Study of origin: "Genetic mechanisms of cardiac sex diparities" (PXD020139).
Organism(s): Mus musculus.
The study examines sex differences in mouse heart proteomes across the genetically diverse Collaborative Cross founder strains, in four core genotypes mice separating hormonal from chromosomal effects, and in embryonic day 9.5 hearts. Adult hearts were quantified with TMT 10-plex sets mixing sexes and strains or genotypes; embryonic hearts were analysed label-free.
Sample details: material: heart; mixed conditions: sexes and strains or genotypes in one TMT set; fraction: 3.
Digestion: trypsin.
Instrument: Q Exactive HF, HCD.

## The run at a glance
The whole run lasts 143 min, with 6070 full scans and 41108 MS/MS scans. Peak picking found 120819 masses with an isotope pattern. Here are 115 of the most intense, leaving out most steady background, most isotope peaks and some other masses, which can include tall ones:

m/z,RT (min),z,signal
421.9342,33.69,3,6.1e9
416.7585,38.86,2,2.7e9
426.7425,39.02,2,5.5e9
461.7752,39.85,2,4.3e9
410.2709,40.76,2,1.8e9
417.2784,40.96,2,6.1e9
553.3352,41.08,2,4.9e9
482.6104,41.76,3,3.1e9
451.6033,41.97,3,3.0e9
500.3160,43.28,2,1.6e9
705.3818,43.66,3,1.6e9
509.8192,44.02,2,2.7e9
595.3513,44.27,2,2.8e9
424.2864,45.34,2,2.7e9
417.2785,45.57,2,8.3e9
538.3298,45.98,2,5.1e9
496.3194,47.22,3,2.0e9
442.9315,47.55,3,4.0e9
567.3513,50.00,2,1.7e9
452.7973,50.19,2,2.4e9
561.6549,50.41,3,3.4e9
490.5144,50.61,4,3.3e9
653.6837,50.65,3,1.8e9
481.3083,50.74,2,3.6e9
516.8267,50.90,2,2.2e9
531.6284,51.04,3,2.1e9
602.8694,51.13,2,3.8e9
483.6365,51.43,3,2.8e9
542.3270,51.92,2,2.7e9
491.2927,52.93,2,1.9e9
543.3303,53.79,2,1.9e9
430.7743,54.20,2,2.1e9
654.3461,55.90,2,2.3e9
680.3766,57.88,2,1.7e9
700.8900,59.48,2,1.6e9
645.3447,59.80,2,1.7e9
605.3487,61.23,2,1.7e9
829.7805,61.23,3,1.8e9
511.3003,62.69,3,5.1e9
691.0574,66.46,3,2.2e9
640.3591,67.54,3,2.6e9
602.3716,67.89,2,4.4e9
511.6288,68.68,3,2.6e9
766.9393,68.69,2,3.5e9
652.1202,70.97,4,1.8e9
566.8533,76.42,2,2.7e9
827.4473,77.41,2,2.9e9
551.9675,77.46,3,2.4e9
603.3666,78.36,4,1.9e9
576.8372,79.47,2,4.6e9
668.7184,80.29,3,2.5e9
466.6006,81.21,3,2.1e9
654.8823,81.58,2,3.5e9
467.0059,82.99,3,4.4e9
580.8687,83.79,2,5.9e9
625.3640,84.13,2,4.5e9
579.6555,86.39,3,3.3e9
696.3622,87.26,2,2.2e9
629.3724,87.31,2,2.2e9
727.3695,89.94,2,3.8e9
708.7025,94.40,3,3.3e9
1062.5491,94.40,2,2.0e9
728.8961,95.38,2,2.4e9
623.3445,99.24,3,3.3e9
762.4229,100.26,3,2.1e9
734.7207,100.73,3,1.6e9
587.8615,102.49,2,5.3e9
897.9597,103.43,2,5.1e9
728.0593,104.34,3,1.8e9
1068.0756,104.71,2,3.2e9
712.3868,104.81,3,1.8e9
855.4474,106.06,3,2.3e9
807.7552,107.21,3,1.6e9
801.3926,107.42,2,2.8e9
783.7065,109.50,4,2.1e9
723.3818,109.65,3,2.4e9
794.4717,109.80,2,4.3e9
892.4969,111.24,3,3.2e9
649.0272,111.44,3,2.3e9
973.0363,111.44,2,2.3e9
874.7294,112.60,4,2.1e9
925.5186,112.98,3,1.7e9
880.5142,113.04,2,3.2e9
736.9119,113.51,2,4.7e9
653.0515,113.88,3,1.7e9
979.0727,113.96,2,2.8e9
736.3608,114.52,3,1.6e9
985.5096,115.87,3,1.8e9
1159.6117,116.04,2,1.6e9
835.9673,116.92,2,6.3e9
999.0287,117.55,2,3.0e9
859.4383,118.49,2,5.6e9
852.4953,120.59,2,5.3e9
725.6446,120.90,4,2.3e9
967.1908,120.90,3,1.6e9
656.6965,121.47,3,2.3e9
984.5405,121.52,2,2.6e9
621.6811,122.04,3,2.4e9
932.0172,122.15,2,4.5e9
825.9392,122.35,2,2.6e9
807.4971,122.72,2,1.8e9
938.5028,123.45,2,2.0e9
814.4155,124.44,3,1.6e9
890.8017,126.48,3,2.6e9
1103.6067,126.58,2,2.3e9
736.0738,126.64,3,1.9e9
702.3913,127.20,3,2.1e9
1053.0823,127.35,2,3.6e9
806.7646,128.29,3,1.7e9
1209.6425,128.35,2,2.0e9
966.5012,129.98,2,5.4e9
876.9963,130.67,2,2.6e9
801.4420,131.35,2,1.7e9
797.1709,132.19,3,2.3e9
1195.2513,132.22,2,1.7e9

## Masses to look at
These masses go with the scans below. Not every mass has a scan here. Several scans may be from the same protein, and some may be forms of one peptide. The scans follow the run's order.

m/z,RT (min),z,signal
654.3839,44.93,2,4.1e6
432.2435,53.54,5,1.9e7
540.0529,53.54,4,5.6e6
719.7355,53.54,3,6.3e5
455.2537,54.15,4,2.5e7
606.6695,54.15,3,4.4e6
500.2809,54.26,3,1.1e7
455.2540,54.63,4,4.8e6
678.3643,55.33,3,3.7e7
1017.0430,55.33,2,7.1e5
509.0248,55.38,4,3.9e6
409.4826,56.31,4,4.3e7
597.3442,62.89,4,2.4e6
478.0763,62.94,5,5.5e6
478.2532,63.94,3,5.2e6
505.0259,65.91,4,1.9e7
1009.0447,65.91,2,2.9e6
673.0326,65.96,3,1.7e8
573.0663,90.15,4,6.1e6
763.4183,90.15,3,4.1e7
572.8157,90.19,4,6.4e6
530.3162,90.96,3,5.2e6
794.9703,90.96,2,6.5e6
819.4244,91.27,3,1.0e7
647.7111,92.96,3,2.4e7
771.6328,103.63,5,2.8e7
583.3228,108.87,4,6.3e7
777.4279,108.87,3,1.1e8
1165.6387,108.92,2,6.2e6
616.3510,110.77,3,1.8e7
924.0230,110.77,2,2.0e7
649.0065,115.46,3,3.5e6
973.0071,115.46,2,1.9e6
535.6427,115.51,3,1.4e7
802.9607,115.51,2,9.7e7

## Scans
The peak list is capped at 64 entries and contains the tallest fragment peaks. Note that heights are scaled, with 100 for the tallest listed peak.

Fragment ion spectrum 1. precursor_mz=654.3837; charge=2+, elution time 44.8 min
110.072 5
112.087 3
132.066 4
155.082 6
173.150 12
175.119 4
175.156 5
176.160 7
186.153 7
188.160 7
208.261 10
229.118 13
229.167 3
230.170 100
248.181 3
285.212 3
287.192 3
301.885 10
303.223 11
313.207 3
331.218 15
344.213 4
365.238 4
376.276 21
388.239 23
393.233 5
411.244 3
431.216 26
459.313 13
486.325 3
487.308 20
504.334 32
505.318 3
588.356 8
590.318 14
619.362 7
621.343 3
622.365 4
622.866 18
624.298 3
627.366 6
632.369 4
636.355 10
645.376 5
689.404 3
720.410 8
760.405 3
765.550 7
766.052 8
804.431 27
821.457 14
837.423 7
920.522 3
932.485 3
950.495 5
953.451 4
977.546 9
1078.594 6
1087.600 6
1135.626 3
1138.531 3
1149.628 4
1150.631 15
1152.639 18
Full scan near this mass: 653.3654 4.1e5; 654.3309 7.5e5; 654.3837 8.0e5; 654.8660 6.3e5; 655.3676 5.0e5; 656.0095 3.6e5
Potential peptides:
  (tmt)-TGVTTDQK(tmt) (99%)
From: Titin (Ttn, A2ASS6)
Annotated peaks:
  230.170 whole tag
  303.223 a1
  331.218 b1
  376.276 y1
  388.239 b2
  459.313 a3
  486.325 y2-18
  487.308 b3
  504.334 y2
  588.356 b4
  619.362 y3
  645.376 prec-18^2+
  689.404 b5
  720.410 y4
  804.431 b6
  821.457 y5
  920.522 y6
  932.485 b7
  977.546 y7

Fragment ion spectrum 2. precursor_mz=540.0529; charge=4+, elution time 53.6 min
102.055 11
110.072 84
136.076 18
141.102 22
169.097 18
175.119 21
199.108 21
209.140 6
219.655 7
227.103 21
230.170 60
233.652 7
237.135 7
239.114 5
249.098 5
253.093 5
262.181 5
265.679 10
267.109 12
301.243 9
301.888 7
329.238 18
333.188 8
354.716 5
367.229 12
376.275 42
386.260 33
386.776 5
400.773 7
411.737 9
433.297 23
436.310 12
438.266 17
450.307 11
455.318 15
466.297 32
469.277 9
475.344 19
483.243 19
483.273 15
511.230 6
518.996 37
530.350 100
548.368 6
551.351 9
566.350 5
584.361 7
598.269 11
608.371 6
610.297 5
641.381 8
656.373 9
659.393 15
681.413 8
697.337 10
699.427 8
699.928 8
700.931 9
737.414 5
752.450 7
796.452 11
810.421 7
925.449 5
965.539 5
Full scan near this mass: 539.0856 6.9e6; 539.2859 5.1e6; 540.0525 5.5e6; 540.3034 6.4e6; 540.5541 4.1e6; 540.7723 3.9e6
Potential peptides:
  APEPK(tmt)PEFHVHEPGK(tmt) (99%)
From: Titin (Ttn, A2ASS6)
Annotated peaks:
  102.055 imm(E)
  110.072 imm(H)
  141.102 a2
  169.097 b2
  230.170 whole tag
  265.679 y3^2+
  376.275 y1
  433.297 y2
  511.230 int(PEFH)
  530.350 y3
  566.350 int(EPK(tmt)-18)
  584.361 int(EPK(tmt))
  610.297 int(PEFHV)
  641.381 y4-18
  659.393 y4
  681.413 int(PEPK(tmt))
  752.450 b5
  796.452 y5
  965.539 int(PK(tmt)PEFH)

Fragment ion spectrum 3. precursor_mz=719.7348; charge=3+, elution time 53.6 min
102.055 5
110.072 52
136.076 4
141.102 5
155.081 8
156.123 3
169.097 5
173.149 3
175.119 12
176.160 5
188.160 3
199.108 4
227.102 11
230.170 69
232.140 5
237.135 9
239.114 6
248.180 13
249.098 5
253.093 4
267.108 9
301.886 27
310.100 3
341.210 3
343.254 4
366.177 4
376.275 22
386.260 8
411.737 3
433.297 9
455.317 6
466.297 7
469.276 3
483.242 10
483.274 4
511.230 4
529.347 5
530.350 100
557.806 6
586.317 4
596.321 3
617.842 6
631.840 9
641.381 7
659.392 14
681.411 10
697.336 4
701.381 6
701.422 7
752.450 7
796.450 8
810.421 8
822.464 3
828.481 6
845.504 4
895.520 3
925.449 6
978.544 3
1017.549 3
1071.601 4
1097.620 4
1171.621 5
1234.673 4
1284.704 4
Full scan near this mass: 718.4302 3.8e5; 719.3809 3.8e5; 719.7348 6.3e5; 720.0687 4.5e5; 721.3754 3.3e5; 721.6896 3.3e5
The same neutral mass as scan 2, in a different charge state and at about the same time. Recurring here: scan 2's b2, b5, y1, y2, y3, y4 and y5.
Potential peptides:
  APEPK(tmt)PEFHVHEPGK(tmt) (99%)
From: Titin (Ttn, A2ASS6)
Annotated peaks:
  102.055 imm(E)
  110.072 imm(H)
  141.102 a2
  155.081 int(PG)
  169.097 b2
  199.108 int(PE-28)
  227.102 int(PE)
  230.170 whole tag
  237.135 int(HV)
  239.114 int(HE-28)
  249.098 int(HE-18)
  267.108 int(HE)
  366.177 int(VHE)
  376.275 y1
  433.297 y2
  455.317 int(PK(tmt))
  511.230 int(PEFH)
  530.350 y3
  631.840 b9^2+
  641.381 y4-18
  659.392 y4
  681.411 int(PEPK(tmt))
  752.450 b5
  796.450 y5
  828.481 int(PK(tmt)PEF)
  895.520 y6
  978.544 b7

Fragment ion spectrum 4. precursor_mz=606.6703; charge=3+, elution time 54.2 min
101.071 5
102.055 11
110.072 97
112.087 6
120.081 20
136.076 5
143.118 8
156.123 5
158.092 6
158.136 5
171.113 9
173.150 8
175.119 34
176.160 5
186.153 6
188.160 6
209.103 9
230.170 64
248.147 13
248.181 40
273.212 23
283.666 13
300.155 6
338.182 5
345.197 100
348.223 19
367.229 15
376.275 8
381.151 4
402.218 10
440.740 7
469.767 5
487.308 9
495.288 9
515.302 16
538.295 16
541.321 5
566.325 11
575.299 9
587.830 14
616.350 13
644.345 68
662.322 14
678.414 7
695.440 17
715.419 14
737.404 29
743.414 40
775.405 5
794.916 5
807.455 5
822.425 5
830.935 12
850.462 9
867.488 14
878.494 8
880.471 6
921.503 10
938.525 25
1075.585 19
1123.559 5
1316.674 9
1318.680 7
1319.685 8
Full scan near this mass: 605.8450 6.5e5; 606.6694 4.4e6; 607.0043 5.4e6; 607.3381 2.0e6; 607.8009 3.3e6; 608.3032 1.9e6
Potential peptides:
  (tmt)-DGIEVHAGDK(tmt)YR (99%)
From: Titin (Ttn, A2ASS6)
Annotated peaks:
  102.055 imm(E)
  110.072 imm(H)
  112.087 imm(R-17)
  136.076 imm(Y)
  143.118 int(GI-28)
  158.092 y1-17
  171.113 int(GI)
  175.119 y1
  209.103 int(HA)
  230.170 whole tag
  300.155 int(GIE)
  338.182 y2
  345.197 b1
  348.223 y3^2+
  381.151 int(HAGD)
  402.218 b2
  440.740 b6^2+
  469.767 y6^2+
  487.308 a3
  515.302 b3
  538.295 y7^2+
  587.830 y8^2+
  616.350 a4
  644.345 b4
  678.414 y3-17
  695.440 y3
  715.419 a5
  737.404 y11^2+
  743.414 b5
  850.462 y5-17
  867.488 y5
  880.471 b6
  921.503 y6-17
  938.525 y6
  1075.585 y7
  1123.559 b9

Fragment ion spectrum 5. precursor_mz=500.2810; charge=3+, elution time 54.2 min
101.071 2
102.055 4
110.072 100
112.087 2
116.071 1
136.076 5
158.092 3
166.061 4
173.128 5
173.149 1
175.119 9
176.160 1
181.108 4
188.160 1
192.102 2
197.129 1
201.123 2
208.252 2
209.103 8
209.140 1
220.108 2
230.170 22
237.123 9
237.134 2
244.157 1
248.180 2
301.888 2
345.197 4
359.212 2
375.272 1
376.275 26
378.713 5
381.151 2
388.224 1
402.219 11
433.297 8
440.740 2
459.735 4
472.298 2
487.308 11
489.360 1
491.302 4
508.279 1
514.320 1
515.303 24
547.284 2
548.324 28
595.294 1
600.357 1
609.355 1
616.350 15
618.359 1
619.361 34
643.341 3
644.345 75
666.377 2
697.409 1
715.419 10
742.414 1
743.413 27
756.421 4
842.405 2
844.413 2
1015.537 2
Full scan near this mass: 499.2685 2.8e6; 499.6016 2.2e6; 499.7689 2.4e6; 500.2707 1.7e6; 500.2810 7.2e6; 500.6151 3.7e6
Relative to scan 4, the neutral mass is about 319.17 Da lighter. The peaks in common include that scan's b1, b2, b3, b4, b5 and b6^2+. Shifted by that mass, divided by the ion's charge: scan 4's y3 to 376.275 (y1 here), y5 to 548.324 (y3 here), y6 to 619.361 (y4 here), y7 to 756.421 (y5 here), y7^2+ to 378.713 (y5^2+ here).
Potential peptides:
  (tmt)-DGIEVHAGDK(tmt) (99%)
From: Titin (Ttn, A2ASS6)
Annotated peaks:
  102.055 imm(E)
  110.072 imm(H)
  181.108 int(HA-28)
  209.103 int(HA)
  209.140 int(VH-28)
  230.170 whole tag
  237.134 int(VH)
  345.197 b1
  376.275 y1
  378.713 y5^2+
  381.151 int(HAGD)
  402.219 b2
  440.740 b6^2+
  487.308 a3
  491.302 y2
  515.303 b3
  548.324 y3
  616.350 a4
  619.361 y4
  644.345 b4
  715.419 a5
  743.413 b5
  756.421 y5

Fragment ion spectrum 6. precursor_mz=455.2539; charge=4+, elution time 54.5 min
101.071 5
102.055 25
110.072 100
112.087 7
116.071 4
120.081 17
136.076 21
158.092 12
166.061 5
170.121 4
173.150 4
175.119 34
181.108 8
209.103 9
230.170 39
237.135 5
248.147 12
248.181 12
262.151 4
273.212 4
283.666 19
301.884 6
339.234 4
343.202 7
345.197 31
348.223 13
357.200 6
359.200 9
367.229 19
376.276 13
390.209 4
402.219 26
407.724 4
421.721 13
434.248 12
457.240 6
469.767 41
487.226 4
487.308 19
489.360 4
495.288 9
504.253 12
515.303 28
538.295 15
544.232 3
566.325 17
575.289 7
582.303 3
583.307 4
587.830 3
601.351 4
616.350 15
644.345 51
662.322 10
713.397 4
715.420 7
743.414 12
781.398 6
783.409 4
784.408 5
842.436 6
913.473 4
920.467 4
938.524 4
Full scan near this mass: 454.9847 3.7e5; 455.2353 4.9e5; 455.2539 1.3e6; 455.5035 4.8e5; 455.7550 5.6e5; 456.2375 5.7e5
The same neutral mass as scan 4, at another charge and at about the same time. The peaks in common include that scan's b4, b5, y1, y3^2+, y6, y6^2+, y7^2+ and y8^2+.
Potential peptides:
  (tmt)-DGIEVHAGDK(tmt)YR (99%)
From: Titin (Ttn, A2ASS6)
Annotated peaks:
  102.055 imm(E)
  110.072 imm(H)
  112.087 imm(R-17)
  136.076 imm(Y)
  158.092 y1-17
  175.119 y1
  181.108 int(HA-28)
  209.103 int(HA)
  230.170 whole tag
  237.135 int(VH)
  345.197 b1
  348.223 y3^2+
  359.200 y7^3+
  402.219 b2
  434.248 y5^2+
  469.767 y6^2+
  487.308 a3
  515.303 b3
  538.295 y7^2+
  587.830 y8^2+
  601.351 int(AGDK(tmt))
  616.350 a4
  644.345 b4
  715.420 a5
  743.414 b5
  938.524 y6

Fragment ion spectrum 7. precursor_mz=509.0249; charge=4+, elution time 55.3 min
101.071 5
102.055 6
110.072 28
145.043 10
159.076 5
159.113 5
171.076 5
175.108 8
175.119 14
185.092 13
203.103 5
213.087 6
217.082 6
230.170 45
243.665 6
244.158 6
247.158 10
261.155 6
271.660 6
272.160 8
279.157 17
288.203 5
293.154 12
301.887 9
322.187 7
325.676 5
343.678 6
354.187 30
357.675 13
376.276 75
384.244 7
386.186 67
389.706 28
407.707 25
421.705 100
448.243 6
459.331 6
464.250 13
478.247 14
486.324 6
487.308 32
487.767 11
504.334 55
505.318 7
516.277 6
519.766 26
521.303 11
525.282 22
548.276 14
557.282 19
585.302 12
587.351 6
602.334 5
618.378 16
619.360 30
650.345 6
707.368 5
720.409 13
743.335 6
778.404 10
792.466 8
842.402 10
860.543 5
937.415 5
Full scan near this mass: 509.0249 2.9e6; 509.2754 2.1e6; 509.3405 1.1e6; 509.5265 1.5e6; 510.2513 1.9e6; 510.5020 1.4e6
Compared with scan 1, this peptide measures about 725.32 Da heavier. The peaks in common include that scan's y1, y2, y3 and y4.
Potential peptides:
  (tmt)-M(ox)AHEGALTGVTTDQK(tmt) (99%)
From: Titin (Ttn, A2ASS6)
Annotated peaks:
  101.071 imm(Q)
  102.055 imm(E)
  110.072 imm(H)
  159.076 int(TG)
  175.108 int(TT-28)
  185.092 int(TT-18)
  203.103 int(TT)
  217.082 int(TD)
  230.170 whole tag
  244.158 y2-17^2+
  272.160 int(LTG)
  293.154 b3^2+
  357.675 b4^2+
  376.276 y1
  384.244 b2-64
  386.186 b5^2+
  421.705 b6^2+
  448.243 b2
  478.247 b7^2+
  486.324 y2-18
  487.308 y2-17
  504.334 y2
  519.766 b8-18^2+
  521.303 b3-64
  548.276 b9-18^2+
  557.282 b9^2+
  585.302 b3
  602.334 y3-17
  619.360 y3
  650.345 b4-64
  707.368 b5-64
  720.409 y4
  778.404 b6-64
  842.402 b6

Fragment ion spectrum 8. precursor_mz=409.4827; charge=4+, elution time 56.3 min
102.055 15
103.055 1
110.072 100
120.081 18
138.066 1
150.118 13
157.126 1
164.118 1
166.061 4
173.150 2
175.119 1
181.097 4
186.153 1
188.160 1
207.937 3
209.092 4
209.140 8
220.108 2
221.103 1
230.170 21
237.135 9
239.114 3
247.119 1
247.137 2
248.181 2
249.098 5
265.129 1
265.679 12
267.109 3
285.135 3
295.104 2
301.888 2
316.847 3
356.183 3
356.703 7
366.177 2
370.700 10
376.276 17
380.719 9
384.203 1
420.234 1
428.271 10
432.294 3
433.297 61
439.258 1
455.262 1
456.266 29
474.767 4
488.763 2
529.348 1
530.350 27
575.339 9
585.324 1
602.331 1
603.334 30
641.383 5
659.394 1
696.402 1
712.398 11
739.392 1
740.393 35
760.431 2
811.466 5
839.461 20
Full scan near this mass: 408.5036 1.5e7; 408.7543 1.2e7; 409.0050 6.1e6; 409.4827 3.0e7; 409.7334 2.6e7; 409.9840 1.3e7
Against scan 2, this peptide measures about 522.28 Da lighter. The peaks in common include scan 2's y1, y2, y3, y3^2+ and y4.
Potential peptides:
  (tmt)-PEFHVHEPGK(tmt) (99%)
From: Titin (Ttn, A2ASS6)
Annotated peaks:
  102.055 imm(E)
  110.072 imm(H)
  120.081 imm(F)
  209.140 int(HV-28)
  230.170 whole tag
  237.135 int(HV)
  239.114 int(HE-28)
  249.098 int(HE-18)
  265.679 y3^2+
  267.109 int(HE)
  285.135 int(FH)
  366.177 int(VHE)
  370.700 b4^2+
  376.276 y1
  384.203 int(FHV)
  420.234 b5^2+
  428.271 a2
  433.297 y2
  439.258 y6-18^2+
  456.266 b2
  488.763 b6^2+
  530.350 y3
  575.339 a3
  585.324 b3-18
  603.334 b3
  641.383 y4-18
  659.394 y4
  712.398 a4
  740.393 b4
  811.466 a5
  839.461 b5

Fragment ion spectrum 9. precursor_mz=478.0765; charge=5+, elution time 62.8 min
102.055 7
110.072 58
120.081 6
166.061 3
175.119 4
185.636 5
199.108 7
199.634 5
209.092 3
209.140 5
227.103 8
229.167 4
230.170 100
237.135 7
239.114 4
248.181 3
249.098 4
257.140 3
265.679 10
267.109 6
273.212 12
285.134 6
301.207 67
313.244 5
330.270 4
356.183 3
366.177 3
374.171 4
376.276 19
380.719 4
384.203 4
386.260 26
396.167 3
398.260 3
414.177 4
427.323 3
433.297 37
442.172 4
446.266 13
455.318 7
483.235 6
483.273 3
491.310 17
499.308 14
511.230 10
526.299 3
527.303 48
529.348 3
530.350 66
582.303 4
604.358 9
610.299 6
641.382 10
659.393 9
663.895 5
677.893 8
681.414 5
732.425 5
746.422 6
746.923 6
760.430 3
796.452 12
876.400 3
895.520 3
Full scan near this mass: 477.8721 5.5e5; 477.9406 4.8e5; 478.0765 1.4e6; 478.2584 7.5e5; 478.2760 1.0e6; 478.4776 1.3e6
Compared with scan 3, the neutral mass is about 229.16 Da heavier. The peaks in common include that scan's y1, y2, y3, y4, y5 and y6. Moved by the same mass, divided by the ion's charge: scan 3's b2 to 398.260, b9^2+ to 746.422.
Potential peptides:
  (tmt)-APEPK(tmt)PEFHVHEPGK(tmt) (99%)
From: Titin (Ttn, A2ASS6)
Annotated peaks:
  102.055 imm(E)
  110.072 imm(H)
  120.081 imm(F)
  199.108 int(PE-28)
  209.092 int(PE-18)
  209.140 int(HV-28)
  227.103 int(PE)
  230.170 whole tag
  237.135 int(HV)
  239.114 int(HE-28)
  249.098 int(HE-18)
  257.140 int(FH-28)
  265.679 y3^2+
  267.109 int(HE)
  273.212 a1
  285.134 int(FH)
  301.207 b1
  366.177 int(VHE)
  374.171 int(PEF)
  376.276 y1
  384.203 int(FHV)
  396.167 int(EFH-18)
  398.260 b2
  414.177 int(EFH)
  427.323 int(PK(tmt)-28)
  433.297 y2
  455.318 int(PK(tmt))
  491.310 b5^2+
  499.308 a3
  511.230 int(PEFH)
  527.303 b3
  530.350 y3
  604.358 b7^2+
  610.299 int(PEFHV)
  641.382 y4-18
  659.393 y4
  677.893 b8^2+
  681.414 int(PEPK(tmt))
  746.422 b9^2+
  746.923 b9^2+ 13C
  796.452 y5
  895.520 y6

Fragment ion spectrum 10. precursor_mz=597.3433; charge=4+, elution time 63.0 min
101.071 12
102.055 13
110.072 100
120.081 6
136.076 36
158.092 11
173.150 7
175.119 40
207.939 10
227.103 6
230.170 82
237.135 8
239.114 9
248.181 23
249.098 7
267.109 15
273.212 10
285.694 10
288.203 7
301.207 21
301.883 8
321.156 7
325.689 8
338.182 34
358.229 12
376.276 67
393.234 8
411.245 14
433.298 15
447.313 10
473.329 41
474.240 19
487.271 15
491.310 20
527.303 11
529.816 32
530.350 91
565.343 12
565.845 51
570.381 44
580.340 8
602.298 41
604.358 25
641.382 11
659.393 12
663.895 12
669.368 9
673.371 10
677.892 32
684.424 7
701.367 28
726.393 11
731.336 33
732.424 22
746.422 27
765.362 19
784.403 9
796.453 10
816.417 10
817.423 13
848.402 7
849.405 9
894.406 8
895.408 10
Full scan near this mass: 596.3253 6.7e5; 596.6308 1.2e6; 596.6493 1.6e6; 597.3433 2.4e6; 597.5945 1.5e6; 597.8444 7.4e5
The same neutral mass as scan 9, in a different charge state and at about the same time. Recurring here: scan 9's b7^2+, b8^2+, b9^2+, y1, y2, y3, y4 and y5.
Potential peptides:
  (tmt)-APEPK(tmt)PEFHVHEPGK(tmt) (99%)
From: Titin (Ttn, A2ASS6)
Annotated peaks:
  102.055 imm(E)
  110.072 imm(H)
  120.081 imm(F)
  230.170 whole tag
  273.212 a1
  301.207 b1
  376.276 y1
  433.298 y2
  491.310 b5^2+
  527.303 b3
  530.350 y3
  604.358 b7^2+
  641.382 y4-18
  659.393 y4
  677.892 b8^2+
  746.422 b9^2+
  796.453 y5
Probably mixed in: (tmt)-EDQVM(ox)QQNPPK(tmt) [z=3] - y2 473.329, b2 474.240, y3 570.381, b3 602.298, y4 684.424, b4 701.367, b5 848.402

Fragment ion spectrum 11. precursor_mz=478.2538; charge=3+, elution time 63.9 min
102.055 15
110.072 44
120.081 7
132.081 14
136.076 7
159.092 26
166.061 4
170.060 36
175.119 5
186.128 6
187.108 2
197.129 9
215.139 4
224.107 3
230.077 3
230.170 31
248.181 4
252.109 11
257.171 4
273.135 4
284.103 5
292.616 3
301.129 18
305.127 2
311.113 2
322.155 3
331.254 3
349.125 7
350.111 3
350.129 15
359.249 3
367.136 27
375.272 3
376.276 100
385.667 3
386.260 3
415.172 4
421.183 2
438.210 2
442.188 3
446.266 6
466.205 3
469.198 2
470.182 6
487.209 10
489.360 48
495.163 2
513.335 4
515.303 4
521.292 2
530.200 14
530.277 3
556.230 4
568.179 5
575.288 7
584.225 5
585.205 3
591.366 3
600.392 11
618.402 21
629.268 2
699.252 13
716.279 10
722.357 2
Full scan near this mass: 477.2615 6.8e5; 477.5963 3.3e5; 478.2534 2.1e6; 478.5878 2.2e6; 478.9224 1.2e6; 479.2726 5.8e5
Potential peptides:
  WYHNDVELK(tmt) (99%)
From: Titin (Ttn, A2ASS6)
Annotated peaks:
  102.055 imm(E)
  110.072 imm(H)
  136.076 imm(Y)
  159.092 imm(W)
  230.077 int(ND)
  230.170 whole tag
  252.109 int(HN)
  292.616 b4-17^2+
  301.129 b4^2+
  322.155 a2
  350.129 b5-17^2+
  359.249 y1-17
  367.136 int(HND)
  376.276 y1
  415.172 int(YHN)
  466.205 int(HNDV)
  469.198 b3-18
  487.209 b3
  489.360 y2
  530.200 int(YHND)
  584.225 b4-17
  600.392 y3-18
  618.402 y3
  699.252 b5-17
  716.279 b5

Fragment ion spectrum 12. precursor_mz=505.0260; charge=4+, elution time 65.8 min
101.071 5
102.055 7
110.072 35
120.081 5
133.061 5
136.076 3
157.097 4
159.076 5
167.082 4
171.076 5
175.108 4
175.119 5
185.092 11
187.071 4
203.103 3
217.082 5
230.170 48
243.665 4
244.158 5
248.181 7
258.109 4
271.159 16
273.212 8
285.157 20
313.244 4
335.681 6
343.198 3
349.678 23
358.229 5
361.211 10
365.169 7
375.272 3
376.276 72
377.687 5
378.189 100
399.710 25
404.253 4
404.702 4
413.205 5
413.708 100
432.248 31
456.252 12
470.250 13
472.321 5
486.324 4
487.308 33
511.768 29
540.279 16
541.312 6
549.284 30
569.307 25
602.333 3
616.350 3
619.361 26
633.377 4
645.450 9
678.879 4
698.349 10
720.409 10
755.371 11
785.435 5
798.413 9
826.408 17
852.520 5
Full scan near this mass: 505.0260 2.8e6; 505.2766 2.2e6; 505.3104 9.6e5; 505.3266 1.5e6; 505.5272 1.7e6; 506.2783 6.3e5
Against scan 7, the neutral mass is about 16.00 Da lighter. Recurring here: scan 7's y1, y3 and y4. Shifted by that mass, divided by the ion's charge: that scan's b2 to 432.248, b3 to 569.307, b3^2+ to 285.157, b4^2+ to 349.678, b5^2+ to 378.189.
Potential peptides:
  (tmt)-MAHEGALTGVTTDQK(tmt) (99%)
From: Titin (Ttn, A2ASS6)
Annotated peaks:
  101.071 imm(Q)
  102.055 imm(E)
  110.072 imm(H)
  157.097 int(GV)
  159.076 int(TG)
  175.108 int(TT-28)
  185.092 int(TT-18)
  187.071 int(EG)
  203.103 int(TT)
  217.082 int(TD)
  230.170 whole tag
  244.158 y2-17^2+
  258.109 int(EGA)
  285.157 b3^2+
  343.198 int(GALT)
  349.678 b4^2+
  361.211 b1
  376.276 y1
  378.189 b5^2+
  404.253 a2
  404.702 b6-18^2+
  413.708 b6^2+
  432.248 b2
  470.250 b7^2+
  486.324 y2-18
  487.308 y2-17
  511.768 b8-18^2+
  540.279 b9-18^2+
  541.312 a3
  549.284 b9^2+
  569.307 b3
  602.333 y3-17
  619.361 y3
  698.349 b4
  720.409 y4
  755.371 b5
  798.413 a6
  826.408 b6

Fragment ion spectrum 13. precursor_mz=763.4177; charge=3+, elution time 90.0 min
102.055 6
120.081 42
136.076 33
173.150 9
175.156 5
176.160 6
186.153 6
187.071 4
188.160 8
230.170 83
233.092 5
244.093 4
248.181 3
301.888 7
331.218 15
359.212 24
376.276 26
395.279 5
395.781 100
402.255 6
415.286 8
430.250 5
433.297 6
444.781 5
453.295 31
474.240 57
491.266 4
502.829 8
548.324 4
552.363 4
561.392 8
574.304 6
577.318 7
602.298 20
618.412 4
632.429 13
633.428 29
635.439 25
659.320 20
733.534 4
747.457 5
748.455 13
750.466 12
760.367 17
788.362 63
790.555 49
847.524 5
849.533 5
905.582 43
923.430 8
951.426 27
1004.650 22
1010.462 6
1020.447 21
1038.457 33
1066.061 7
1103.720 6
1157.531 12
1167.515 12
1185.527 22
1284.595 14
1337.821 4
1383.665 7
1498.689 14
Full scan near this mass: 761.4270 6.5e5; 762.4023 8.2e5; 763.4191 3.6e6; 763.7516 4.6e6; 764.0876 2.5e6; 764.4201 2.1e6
Potential peptides:
  (tmt)-EDQGEYSFVVDGK(tmt)K(tmt) (99%)
From: Titin (Ttn, A2ASS6)
Annotated peaks:
  102.055 imm(E)
  120.081 imm(F)
  136.076 imm(Y)
  187.071 int(GE)
  230.170 whole tag
  244.093 int(DQ)
  331.218 a1
  359.212 b1
  376.276 y1
  395.781 y3^2+
  415.286 int(GK(tmt))
  444.781 y4-17^2+
  453.295 y4^2+
  474.240 b2
  502.829 y5^2+
  552.363 y6^2+
  574.304 a3
  602.298 b3
  659.320 b4
  733.534 y2
  760.367 a5
  788.362 b5
  790.555 y3
  905.582 y4
  923.430 a6
  951.426 b6
  1004.650 y5
  1010.462 a7
  1020.447 b7-18
  1038.457 b7
  1103.720 y6
  1157.531 a8
  1167.515 b8-18
  1185.527 b8
  1284.595 b9
  1337.821 y8
  1383.665 b10
  1498.689 b11

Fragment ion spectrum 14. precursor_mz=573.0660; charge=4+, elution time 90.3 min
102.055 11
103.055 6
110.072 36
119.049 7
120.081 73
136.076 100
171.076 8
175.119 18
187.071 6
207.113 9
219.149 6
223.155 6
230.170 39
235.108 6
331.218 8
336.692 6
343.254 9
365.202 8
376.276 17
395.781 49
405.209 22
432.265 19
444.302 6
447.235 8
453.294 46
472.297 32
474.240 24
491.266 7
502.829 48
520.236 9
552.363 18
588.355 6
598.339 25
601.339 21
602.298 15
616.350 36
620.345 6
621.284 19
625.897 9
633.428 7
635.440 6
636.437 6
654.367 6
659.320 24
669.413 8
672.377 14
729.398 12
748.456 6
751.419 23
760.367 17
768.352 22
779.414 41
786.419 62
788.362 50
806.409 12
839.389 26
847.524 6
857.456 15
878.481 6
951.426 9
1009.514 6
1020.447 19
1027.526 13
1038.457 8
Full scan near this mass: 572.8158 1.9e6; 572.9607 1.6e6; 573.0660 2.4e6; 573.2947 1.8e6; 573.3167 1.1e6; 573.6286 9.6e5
Potential peptides:
  (tmt)-EDQGEYSFVVDGK(tmt)K(tmt) with an M+1 precursor (99%)
From: Titin (Ttn, A2ASS6)
Annotated peaks:
  102.055 imm(E)
  120.081 imm(F)
  136.076 imm(Y)
  187.071 int(GE)
  207.113 int(SF-28)
  230.170 whole tag
  235.108 int(SF)
  331.218 a1
  376.276 y1
  395.781 y3^2+
  453.294 y4^2+
  474.240 b2
  502.829 y5^2+
  552.363 y6^2+
  602.298 b3
  625.897 y7^2+
  659.320 b4
  669.413 y8^2+
  760.367 a5
  788.362 b5
  951.426 b6
  1020.447 b7-18
  1038.457 b7

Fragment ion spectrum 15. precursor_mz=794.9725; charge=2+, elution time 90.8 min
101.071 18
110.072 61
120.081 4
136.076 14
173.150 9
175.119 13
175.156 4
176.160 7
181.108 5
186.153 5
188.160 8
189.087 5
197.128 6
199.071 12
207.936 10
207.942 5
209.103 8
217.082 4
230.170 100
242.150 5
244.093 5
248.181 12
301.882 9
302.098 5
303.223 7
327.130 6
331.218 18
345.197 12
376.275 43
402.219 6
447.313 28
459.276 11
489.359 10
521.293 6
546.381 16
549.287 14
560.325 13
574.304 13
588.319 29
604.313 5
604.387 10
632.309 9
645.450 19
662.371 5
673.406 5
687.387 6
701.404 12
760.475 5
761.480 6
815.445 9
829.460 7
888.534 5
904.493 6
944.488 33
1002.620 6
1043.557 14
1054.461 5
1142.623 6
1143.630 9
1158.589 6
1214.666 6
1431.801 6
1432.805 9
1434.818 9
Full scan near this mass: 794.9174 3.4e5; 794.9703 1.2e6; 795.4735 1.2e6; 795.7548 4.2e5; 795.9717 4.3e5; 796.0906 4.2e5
Potential peptides:
  (tmt)-TQELQDVVAK(tmt) (99%)
From: Titin (Ttn, A2ASS6)
Annotated peaks:
  101.071 imm(Q)
  230.170 whole tag
  303.223 a1
  331.218 b1
  376.275 y1
  447.313 y2
  459.276 b2
  546.381 y3
  560.325 a3
  588.319 b3
  645.450 y4
  673.406 a4
  701.404 b4
  760.475 y5
  829.460 b5
  888.534 y6
  944.488 b6
  1043.557 b7
  1142.623 b8

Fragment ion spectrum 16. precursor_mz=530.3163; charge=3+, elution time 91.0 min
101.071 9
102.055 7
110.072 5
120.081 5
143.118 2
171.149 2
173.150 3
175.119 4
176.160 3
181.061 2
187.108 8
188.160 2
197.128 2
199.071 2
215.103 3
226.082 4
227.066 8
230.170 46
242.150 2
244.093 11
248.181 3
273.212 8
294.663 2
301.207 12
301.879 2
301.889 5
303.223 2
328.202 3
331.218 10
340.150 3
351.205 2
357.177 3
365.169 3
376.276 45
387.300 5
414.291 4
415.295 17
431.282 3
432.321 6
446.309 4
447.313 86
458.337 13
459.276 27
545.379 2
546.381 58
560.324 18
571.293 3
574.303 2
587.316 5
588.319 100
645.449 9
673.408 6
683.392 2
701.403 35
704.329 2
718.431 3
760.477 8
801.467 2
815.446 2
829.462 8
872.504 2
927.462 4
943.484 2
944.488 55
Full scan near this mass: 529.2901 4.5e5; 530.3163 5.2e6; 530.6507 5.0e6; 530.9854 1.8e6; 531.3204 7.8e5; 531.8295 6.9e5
The same neutral mass as scan 15, in a different charge state and at about the same time. The peaks in common include that scan's b4, b5, b6, y1, y2, y3, y4 and y5.
Potential peptides:
  (tmt)-TQELQDVVAK(tmt) (99%)
From: Titin (Ttn, A2ASS6)
Annotated peaks:
  101.071 imm(Q)
  102.055 imm(E)
  187.108 int(DV-28)
  215.103 int(DV)
  230.170 whole tag
  242.150 int(LQ)
  244.093 int(QD)
  303.223 a1
  331.218 b1
  357.177 int(LQD)
  376.276 y1
  431.282 a2
  447.313 y2
  459.276 b2
  546.381 y3
  560.324 a3
  571.293 b3-17
  588.319 b3
  645.449 y4
  673.408 a4
  683.392 b4-18
  701.403 b4
  760.477 y5
  801.467 a5
  829.462 b5
  927.462 b6-17
  944.488 b6

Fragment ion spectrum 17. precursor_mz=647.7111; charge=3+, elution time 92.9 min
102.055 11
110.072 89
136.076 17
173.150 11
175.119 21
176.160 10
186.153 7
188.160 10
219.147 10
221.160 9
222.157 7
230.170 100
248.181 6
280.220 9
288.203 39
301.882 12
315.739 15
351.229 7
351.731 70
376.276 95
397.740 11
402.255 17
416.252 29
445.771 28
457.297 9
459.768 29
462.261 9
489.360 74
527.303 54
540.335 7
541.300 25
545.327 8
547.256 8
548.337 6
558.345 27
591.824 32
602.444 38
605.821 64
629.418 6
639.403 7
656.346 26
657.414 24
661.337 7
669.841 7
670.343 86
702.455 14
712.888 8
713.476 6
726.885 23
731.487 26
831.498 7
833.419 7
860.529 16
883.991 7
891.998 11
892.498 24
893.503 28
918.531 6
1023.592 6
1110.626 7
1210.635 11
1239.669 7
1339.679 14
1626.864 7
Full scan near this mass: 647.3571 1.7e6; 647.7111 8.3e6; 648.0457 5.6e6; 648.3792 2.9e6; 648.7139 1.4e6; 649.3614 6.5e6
Potential peptides:
  (tmt)-K(tmt)DESYEELLK(tmt) (99%)
From: Titin (Ttn, A2ASS6)
Annotated peaks:
  102.055 imm(E)
  136.076 imm(Y)
  230.170 whole tag
  351.731 b2^2+
  376.276 y1
  416.252 b3^2+
  459.768 b4^2+
  489.360 y2
  541.300 b5^2+
  602.444 y3
  605.821 b6^2+
  661.337 b7-18^2+
  670.343 b7^2+
  702.455 b2
  713.476 y4-18
  726.885 b8^2+
  731.487 y4
  831.498 b3
  860.529 y5
  918.531 b4
  1023.592 y6
  1110.626 y7
  1210.635 b6
  1239.669 y8
  1339.679 b7

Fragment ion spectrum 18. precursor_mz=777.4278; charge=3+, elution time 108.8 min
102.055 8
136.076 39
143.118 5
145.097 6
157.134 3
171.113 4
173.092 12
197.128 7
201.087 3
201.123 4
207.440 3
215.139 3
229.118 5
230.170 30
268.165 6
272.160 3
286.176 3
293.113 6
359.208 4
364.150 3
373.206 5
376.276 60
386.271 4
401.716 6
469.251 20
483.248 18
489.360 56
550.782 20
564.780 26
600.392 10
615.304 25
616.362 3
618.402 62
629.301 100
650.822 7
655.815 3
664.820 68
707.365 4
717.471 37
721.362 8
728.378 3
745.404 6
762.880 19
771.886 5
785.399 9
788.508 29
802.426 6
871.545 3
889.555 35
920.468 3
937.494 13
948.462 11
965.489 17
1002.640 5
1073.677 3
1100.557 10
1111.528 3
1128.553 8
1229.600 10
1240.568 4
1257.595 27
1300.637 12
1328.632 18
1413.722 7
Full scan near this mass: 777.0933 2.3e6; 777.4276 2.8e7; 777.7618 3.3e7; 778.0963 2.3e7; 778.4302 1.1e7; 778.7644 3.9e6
Potential peptides:
  (tmt)-RTEEGYYEAITAVELK(tmt) (99%)
From: Titin (Ttn, A2ASS6)
Annotated peaks:
  102.055 imm(E)
  136.076 imm(Y)
  143.118 int(AV-28)
  145.097 int(TA-28)
  171.113 int(AV)
  173.092 int(TA)
  197.128 int(IT-18)
  201.087 int(EA)
  201.123 int(VE-28)
  215.139 int(IT)
  229.118 int(VE)
  230.170 whole tag
  268.165 int(AIT-18)
  272.160 int(TAV)
  286.176 int(AIT)
  293.113 int(YE)
  364.150 int(YEA)
  373.206 b4^2+
  376.276 y1
  386.271 b1
  401.716 b5^2+
  483.248 b6^2+
  489.360 y2
  564.780 b7^2+
  600.392 y3-18
  616.362 b3
  618.402 y3
  629.301 b8^2+
  655.815 b9-18^2+
  664.820 b9^2+
  717.471 y4
  721.362 b10^2+
  728.378 b4-17
  745.404 b4
  762.880 b11-18^2+
  771.886 b11^2+
  785.399 b5-17
  788.508 y5
  802.426 b5
  871.545 y6-18
  889.555 y6
  937.494 a6
  948.462 b6-17
  965.489 b6
  1002.640 y7
  1073.677 y8
  1100.557 a7
  1111.528 b7-17
  1128.553 b7
  1229.600 a8
  1240.568 b8-17
  1257.595 b8
  1300.637 a9
  1328.632 b9

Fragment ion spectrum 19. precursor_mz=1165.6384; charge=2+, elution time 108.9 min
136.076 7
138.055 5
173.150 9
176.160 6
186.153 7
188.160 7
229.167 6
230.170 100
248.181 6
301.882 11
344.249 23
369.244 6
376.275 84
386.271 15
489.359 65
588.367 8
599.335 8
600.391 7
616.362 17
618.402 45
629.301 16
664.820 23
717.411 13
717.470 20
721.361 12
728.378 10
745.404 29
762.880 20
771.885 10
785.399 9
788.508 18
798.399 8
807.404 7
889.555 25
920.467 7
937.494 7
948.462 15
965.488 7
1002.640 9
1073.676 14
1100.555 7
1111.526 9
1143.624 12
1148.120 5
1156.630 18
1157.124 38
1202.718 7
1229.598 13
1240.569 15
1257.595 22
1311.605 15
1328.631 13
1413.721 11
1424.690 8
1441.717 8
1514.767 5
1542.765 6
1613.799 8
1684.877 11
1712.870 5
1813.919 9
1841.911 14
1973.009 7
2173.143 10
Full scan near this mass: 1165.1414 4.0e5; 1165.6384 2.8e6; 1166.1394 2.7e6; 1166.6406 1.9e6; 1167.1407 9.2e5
Same neutral mass as scan 18, in a different charge state and at about the same time. Shared peaks include scan 18's y1, y2, y3, y4, y5, y6, y7 and y8.
Potential peptides:
  (tmt)-RTEEGYYEAITAVELK(tmt) (99%)
From: Titin (Ttn, A2ASS6)
Annotated peaks:
  136.076 imm(Y)
  230.170 whole tag
  376.275 y1
  386.271 b1
  489.359 y2
  588.367 a3
  599.335 b3-17
  600.391 y3-18
  616.362 b3
  618.402 y3
  629.301 b8^2+
  664.820 b9^2+
  717.411 a4
  717.470 y4
  721.361 b10^2+
  728.378 b4-17
  745.404 b4
  762.880 b11-18^2+
  771.885 b11^2+
  785.399 b5-17
  788.508 y5
  798.399 b12-18^2+
  807.404 b12^2+
  889.555 y6
  937.494 a6
  948.462 b6-17
  965.488 b6
  1002.640 y7
  1073.676 y8
  1111.526 b7-17
  1156.630 prec-18^2+
  1157.124 prec-17^2+
  1202.718 y9
  1229.598 a8
  1240.569 b8-17
  1257.595 b8
  1311.605 b9-17
  1328.631 b9
  1413.721 a10
  1424.690 b10-17
  1441.717 b10
  1514.767 a11
  1542.765 b11
  1613.799 b12
  1684.877 a13
  1712.870 b13
  1813.919 a14
  1841.911 b14

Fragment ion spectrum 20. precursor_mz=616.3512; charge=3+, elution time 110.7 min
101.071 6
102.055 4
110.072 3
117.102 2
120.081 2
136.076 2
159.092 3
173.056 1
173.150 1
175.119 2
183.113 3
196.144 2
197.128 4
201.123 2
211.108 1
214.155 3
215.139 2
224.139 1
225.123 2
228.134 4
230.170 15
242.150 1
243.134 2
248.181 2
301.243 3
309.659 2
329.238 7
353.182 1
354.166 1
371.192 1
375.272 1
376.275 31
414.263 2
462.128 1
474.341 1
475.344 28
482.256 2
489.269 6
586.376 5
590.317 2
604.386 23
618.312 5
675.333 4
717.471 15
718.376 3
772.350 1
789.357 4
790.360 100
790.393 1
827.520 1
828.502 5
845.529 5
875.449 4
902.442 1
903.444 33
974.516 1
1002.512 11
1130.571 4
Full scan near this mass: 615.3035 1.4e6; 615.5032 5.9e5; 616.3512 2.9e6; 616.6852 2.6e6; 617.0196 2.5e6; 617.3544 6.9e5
Potential peptides:
  (tmt)-VC(cam)EGDIVQLEVK(tmt) (99%)
From: Titin (Ttn, A2ASS6)
Annotated peaks:
  101.071 imm(Q)
  102.055 imm(E)
  173.056 int(GD)
  214.155 int(QL-28)
  215.139 int(LE-28)
  225.123 int(LE-18)
  228.134 int(VQ)
  230.170 whole tag
  242.150 int(QL)
  243.134 int(LE)
  301.243 a1
  329.238 b1
  353.182 int(QLE-18)
  371.192 int(QLE)
  376.275 y1
  414.263 y5-18^2+
  462.128 int(C(cam)EGD)
  475.344 y2
  489.269 b2
  586.376 y3-18
  590.317 a3
  604.386 y3
  618.312 b3
  675.333 b4
  717.471 y4
  772.350 b5-18
  790.360 b5
  827.520 y5-18
  828.502 y5-17
  845.529 y5
  875.449 a6
  903.444 b6
  974.516 a7
  1002.512 b7
  1130.571 b8

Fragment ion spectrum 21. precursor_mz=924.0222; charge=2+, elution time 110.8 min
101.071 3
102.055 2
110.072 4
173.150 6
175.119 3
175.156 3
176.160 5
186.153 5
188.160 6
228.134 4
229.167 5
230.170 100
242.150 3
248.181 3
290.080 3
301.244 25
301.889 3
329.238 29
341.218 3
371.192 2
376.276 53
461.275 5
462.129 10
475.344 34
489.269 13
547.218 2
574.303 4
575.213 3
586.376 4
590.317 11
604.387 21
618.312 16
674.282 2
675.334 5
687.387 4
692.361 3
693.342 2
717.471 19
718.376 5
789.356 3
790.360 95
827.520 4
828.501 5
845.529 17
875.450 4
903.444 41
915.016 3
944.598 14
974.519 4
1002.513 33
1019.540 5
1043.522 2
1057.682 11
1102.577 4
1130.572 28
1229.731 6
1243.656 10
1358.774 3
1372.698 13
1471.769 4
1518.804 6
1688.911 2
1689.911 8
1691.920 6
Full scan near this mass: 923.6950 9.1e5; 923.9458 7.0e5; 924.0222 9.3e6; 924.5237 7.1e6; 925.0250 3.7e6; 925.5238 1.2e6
Same neutral mass as scan 20, in a different charge state and at about the same time. Recurring here: scan 20's b6, b7, b8, y1, y2, y3, y4 and y5.
Potential peptides:
  (tmt)-VC(cam)EGDIVQLEVK(tmt) (99%)
From: Titin (Ttn, A2ASS6)
Annotated peaks:
  101.071 imm(Q)
  102.055 imm(E)
  228.134 int(VQ)
  230.170 whole tag
  242.150 int(QL)
  290.080 int(C(cam)E)
  301.244 a1
  329.238 b1
  341.218 int(IVQ)
  371.192 int(QLE)
  376.276 y1
  461.275 a2
  462.129 int(C(cam)EGD)
  475.344 y2
  489.269 b2
  586.376 y3-18
  590.317 a3
  604.387 y3
  618.312 b3
  675.334 b4
  717.471 y4
  790.360 b5
  827.520 y5-18
  828.501 y5-17
  845.529 y5
  875.450 a6
  903.444 b6
  915.016 prec-18^2+
  944.598 y6
  974.519 a7
  1002.513 b7
  1057.682 y7
  1102.577 a8
  1130.572 b8
  1229.731 y9
  1243.656 b9
  1358.774 y10
  1372.698 b10
  1471.769 b11
  1518.804 y11

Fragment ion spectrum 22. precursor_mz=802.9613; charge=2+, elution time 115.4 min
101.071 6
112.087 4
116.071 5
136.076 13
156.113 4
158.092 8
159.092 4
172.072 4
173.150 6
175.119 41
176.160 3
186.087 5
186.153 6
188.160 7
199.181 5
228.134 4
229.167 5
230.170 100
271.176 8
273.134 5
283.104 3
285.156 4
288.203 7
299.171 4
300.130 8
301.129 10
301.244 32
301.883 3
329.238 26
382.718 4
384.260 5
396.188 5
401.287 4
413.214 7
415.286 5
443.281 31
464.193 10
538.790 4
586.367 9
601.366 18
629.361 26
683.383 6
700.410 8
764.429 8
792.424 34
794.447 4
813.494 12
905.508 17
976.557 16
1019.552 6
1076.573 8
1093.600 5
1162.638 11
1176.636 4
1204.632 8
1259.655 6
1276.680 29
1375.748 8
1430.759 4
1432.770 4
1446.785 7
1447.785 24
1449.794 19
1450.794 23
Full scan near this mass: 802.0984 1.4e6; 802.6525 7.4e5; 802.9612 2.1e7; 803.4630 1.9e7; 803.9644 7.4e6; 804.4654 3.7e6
Potential peptides:
  (tmt)-VNWYLNGQLIR (99%)
From: Titin (Ttn, A2ASS6)
Annotated peaks:
  101.071 imm(Q)
  112.087 imm(R-17)
  136.076 imm(Y)
  158.092 y1-17
  159.092 imm(W)
  172.072 int(NG)
  175.119 y1
  186.087 int(GQ)
  228.134 int(LN)
  230.170 whole tag
  271.176 y2-17
  273.134 int(NW-28)
  285.156 int(LNG)
  288.203 y2
  299.171 int(GQL)
  300.130 int(NGQ)
  301.129 int(NW)
  301.244 a1
  329.238 b1
  384.260 y3-17
  401.287 y3
  413.214 int(LNGQ)
  415.286 a2
  443.281 b2
  464.193 int(NWY)
  586.367 y5
  601.366 a3
  629.361 b3
  683.383 y6-17
  700.410 y6
  764.429 a4
  792.424 b4
  794.447 prec-17^2+
  813.494 y7
  905.508 b5
  976.557 y8
  1019.552 b6
  1076.573 b7
  1162.638 y9
  1176.636 a8
  1204.632 b8
  1259.655 y10-17
  1276.680 y10

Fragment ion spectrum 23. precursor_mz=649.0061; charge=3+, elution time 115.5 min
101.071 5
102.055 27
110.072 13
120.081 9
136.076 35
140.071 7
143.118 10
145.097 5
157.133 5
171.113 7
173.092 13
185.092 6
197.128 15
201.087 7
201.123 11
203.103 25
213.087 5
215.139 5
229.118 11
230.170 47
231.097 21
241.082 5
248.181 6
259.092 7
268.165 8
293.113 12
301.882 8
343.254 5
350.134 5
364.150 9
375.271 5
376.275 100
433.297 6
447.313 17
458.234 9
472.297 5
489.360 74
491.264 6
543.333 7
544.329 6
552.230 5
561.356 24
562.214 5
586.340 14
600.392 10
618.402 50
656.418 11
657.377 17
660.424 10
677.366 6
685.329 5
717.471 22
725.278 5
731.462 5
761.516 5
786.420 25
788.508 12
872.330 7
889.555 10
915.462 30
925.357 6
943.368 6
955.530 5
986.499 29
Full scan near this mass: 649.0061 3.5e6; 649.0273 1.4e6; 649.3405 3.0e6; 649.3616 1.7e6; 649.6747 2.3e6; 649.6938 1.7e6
Compared with scan 18, this peptide measures about 385.27 Da lighter. Shared peaks include that scan's y1, y2, y3, y4, y5 and y6. Shifted by that mass: that scan's b3 to 231.097 (b2 here), b8 to 872.330 (b7 here), b9 to 943.368 (b8 here).
Potential peptides:
  TEEGYYEAITAVELK(tmt) (99%)
From: Titin (Ttn, A2ASS6)
Annotated peaks:
  102.055 imm(E)
  136.076 imm(Y)
  143.118 int(AV-28)
  145.097 int(TA-28)
  171.113 int(AV)
  173.092 int(TA)
  197.128 int(IT-18)
  201.087 int(EA)
  201.123 int(VE-28)
  203.103 a2
  213.087 b2-18
  215.139 int(IT)
  229.118 int(VE)
  230.170 whole tag
  231.097 b2
  241.082 int(EE-18)
  259.092 int(EE)
  293.113 int(YE)
  350.134 int(EGY)
  364.150 int(YEA)
  376.275 y1
  489.360 y2
  562.214 b5-18
  600.392 y3-18
  618.402 y3
  717.471 y4
  725.278 b6-18
  788.508 y5
  872.330 b7
  889.555 y6
  925.357 b8-18
  943.368 b8

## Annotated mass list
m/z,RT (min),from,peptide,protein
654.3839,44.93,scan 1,(tmt)-TGVTTDQK(tmt),Ttn
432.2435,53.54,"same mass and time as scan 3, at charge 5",APEPK(tmt)PEFHVHEPGK(tmt),Ttn
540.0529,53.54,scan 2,APEPK(tmt)PEFHVHEPGK(tmt),Ttn
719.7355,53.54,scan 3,APEPK(tmt)PEFHVHEPGK(tmt),Ttn
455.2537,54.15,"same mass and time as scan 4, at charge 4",(tmt)-DGIEVHAGDK(tmt)YR,Ttn
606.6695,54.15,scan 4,(tmt)-DGIEVHAGDK(tmt)YR,Ttn
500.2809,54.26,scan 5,(tmt)-DGIEVHAGDK(tmt),Ttn
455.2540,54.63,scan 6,(tmt)-DGIEVHAGDK(tmt)YR,Ttn
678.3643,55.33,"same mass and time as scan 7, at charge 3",(tmt)-M(ox)AHEGALTGVTTDQK(tmt),Ttn
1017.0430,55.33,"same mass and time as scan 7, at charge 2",(tmt)-M(ox)AHEGALTGVTTDQK(tmt),Ttn
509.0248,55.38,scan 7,(tmt)-M(ox)AHEGALTGVTTDQK(tmt),Ttn
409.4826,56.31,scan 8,(tmt)-PEFHVHEPGK(tmt),Ttn
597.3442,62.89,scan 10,(tmt)-APEPK(tmt)PEFHVHEPGK(tmt),Ttn
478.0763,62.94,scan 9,(tmt)-APEPK(tmt)PEFHVHEPGK(tmt),Ttn
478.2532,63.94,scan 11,WYHNDVELK(tmt),Ttn
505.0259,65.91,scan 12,(tmt)-MAHEGALTGVTTDQK(tmt),Ttn
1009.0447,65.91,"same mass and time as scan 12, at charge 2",(tmt)-MAHEGALTGVTTDQK(tmt),Ttn
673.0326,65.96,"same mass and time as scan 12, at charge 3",(tmt)-MAHEGALTGVTTDQK(tmt),Ttn
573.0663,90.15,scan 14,(tmt)-EDQGEYSFVVDGK(tmt)K(tmt) with an M+1 precursor,Ttn
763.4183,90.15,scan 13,(tmt)-EDQGEYSFVVDGK(tmt)K(tmt),Ttn
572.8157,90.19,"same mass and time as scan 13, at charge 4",(tmt)-EDQGEYSFVVDGK(tmt)K(tmt),Ttn
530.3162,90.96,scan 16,(tmt)-TQELQDVVAK(tmt),Ttn
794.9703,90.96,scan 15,(tmt)-TQELQDVVAK(tmt),Ttn
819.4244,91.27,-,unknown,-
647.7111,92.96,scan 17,(tmt)-K(tmt)DESYEELLK(tmt),Ttn
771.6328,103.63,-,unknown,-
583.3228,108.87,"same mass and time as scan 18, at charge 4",(tmt)-RTEEGYYEAITAVELK(tmt),Ttn
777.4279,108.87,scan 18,(tmt)-RTEEGYYEAITAVELK(tmt),Ttn
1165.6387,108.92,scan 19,(tmt)-RTEEGYYEAITAVELK(tmt),Ttn
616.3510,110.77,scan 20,(tmt)-VC(cam)EGDIVQLEVK(tmt),Ttn
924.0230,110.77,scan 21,(tmt)-VC(cam)EGDIVQLEVK(tmt),Ttn
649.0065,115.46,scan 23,TEEGYYEAITAVELK(tmt),Ttn
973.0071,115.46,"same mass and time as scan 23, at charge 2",TEEGYYEAITAVELK(tmt),Ttn
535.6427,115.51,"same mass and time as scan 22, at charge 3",(tmt)-VNWYLNGQLIR,Ttn
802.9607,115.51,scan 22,(tmt)-VNWYLNGQLIR,Ttn

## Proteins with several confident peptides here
- Scans 1, 2, 3, 4, 5, 6, 7, 8, 9, 10, 11, 12, 13, 14, 15, 16, 17, 18, 19, 20, 21, 22 and 23: 14 peptides of Titin (Ttn, A2ASS6). These scans cover residues 1828-1842, 1878-1888, 1948-1962, 2010-2025, 2029-2038, 2183-2192, 2216-2227, 2305-2313, 2337-2350 and 2373-2384 of its 35213 residues.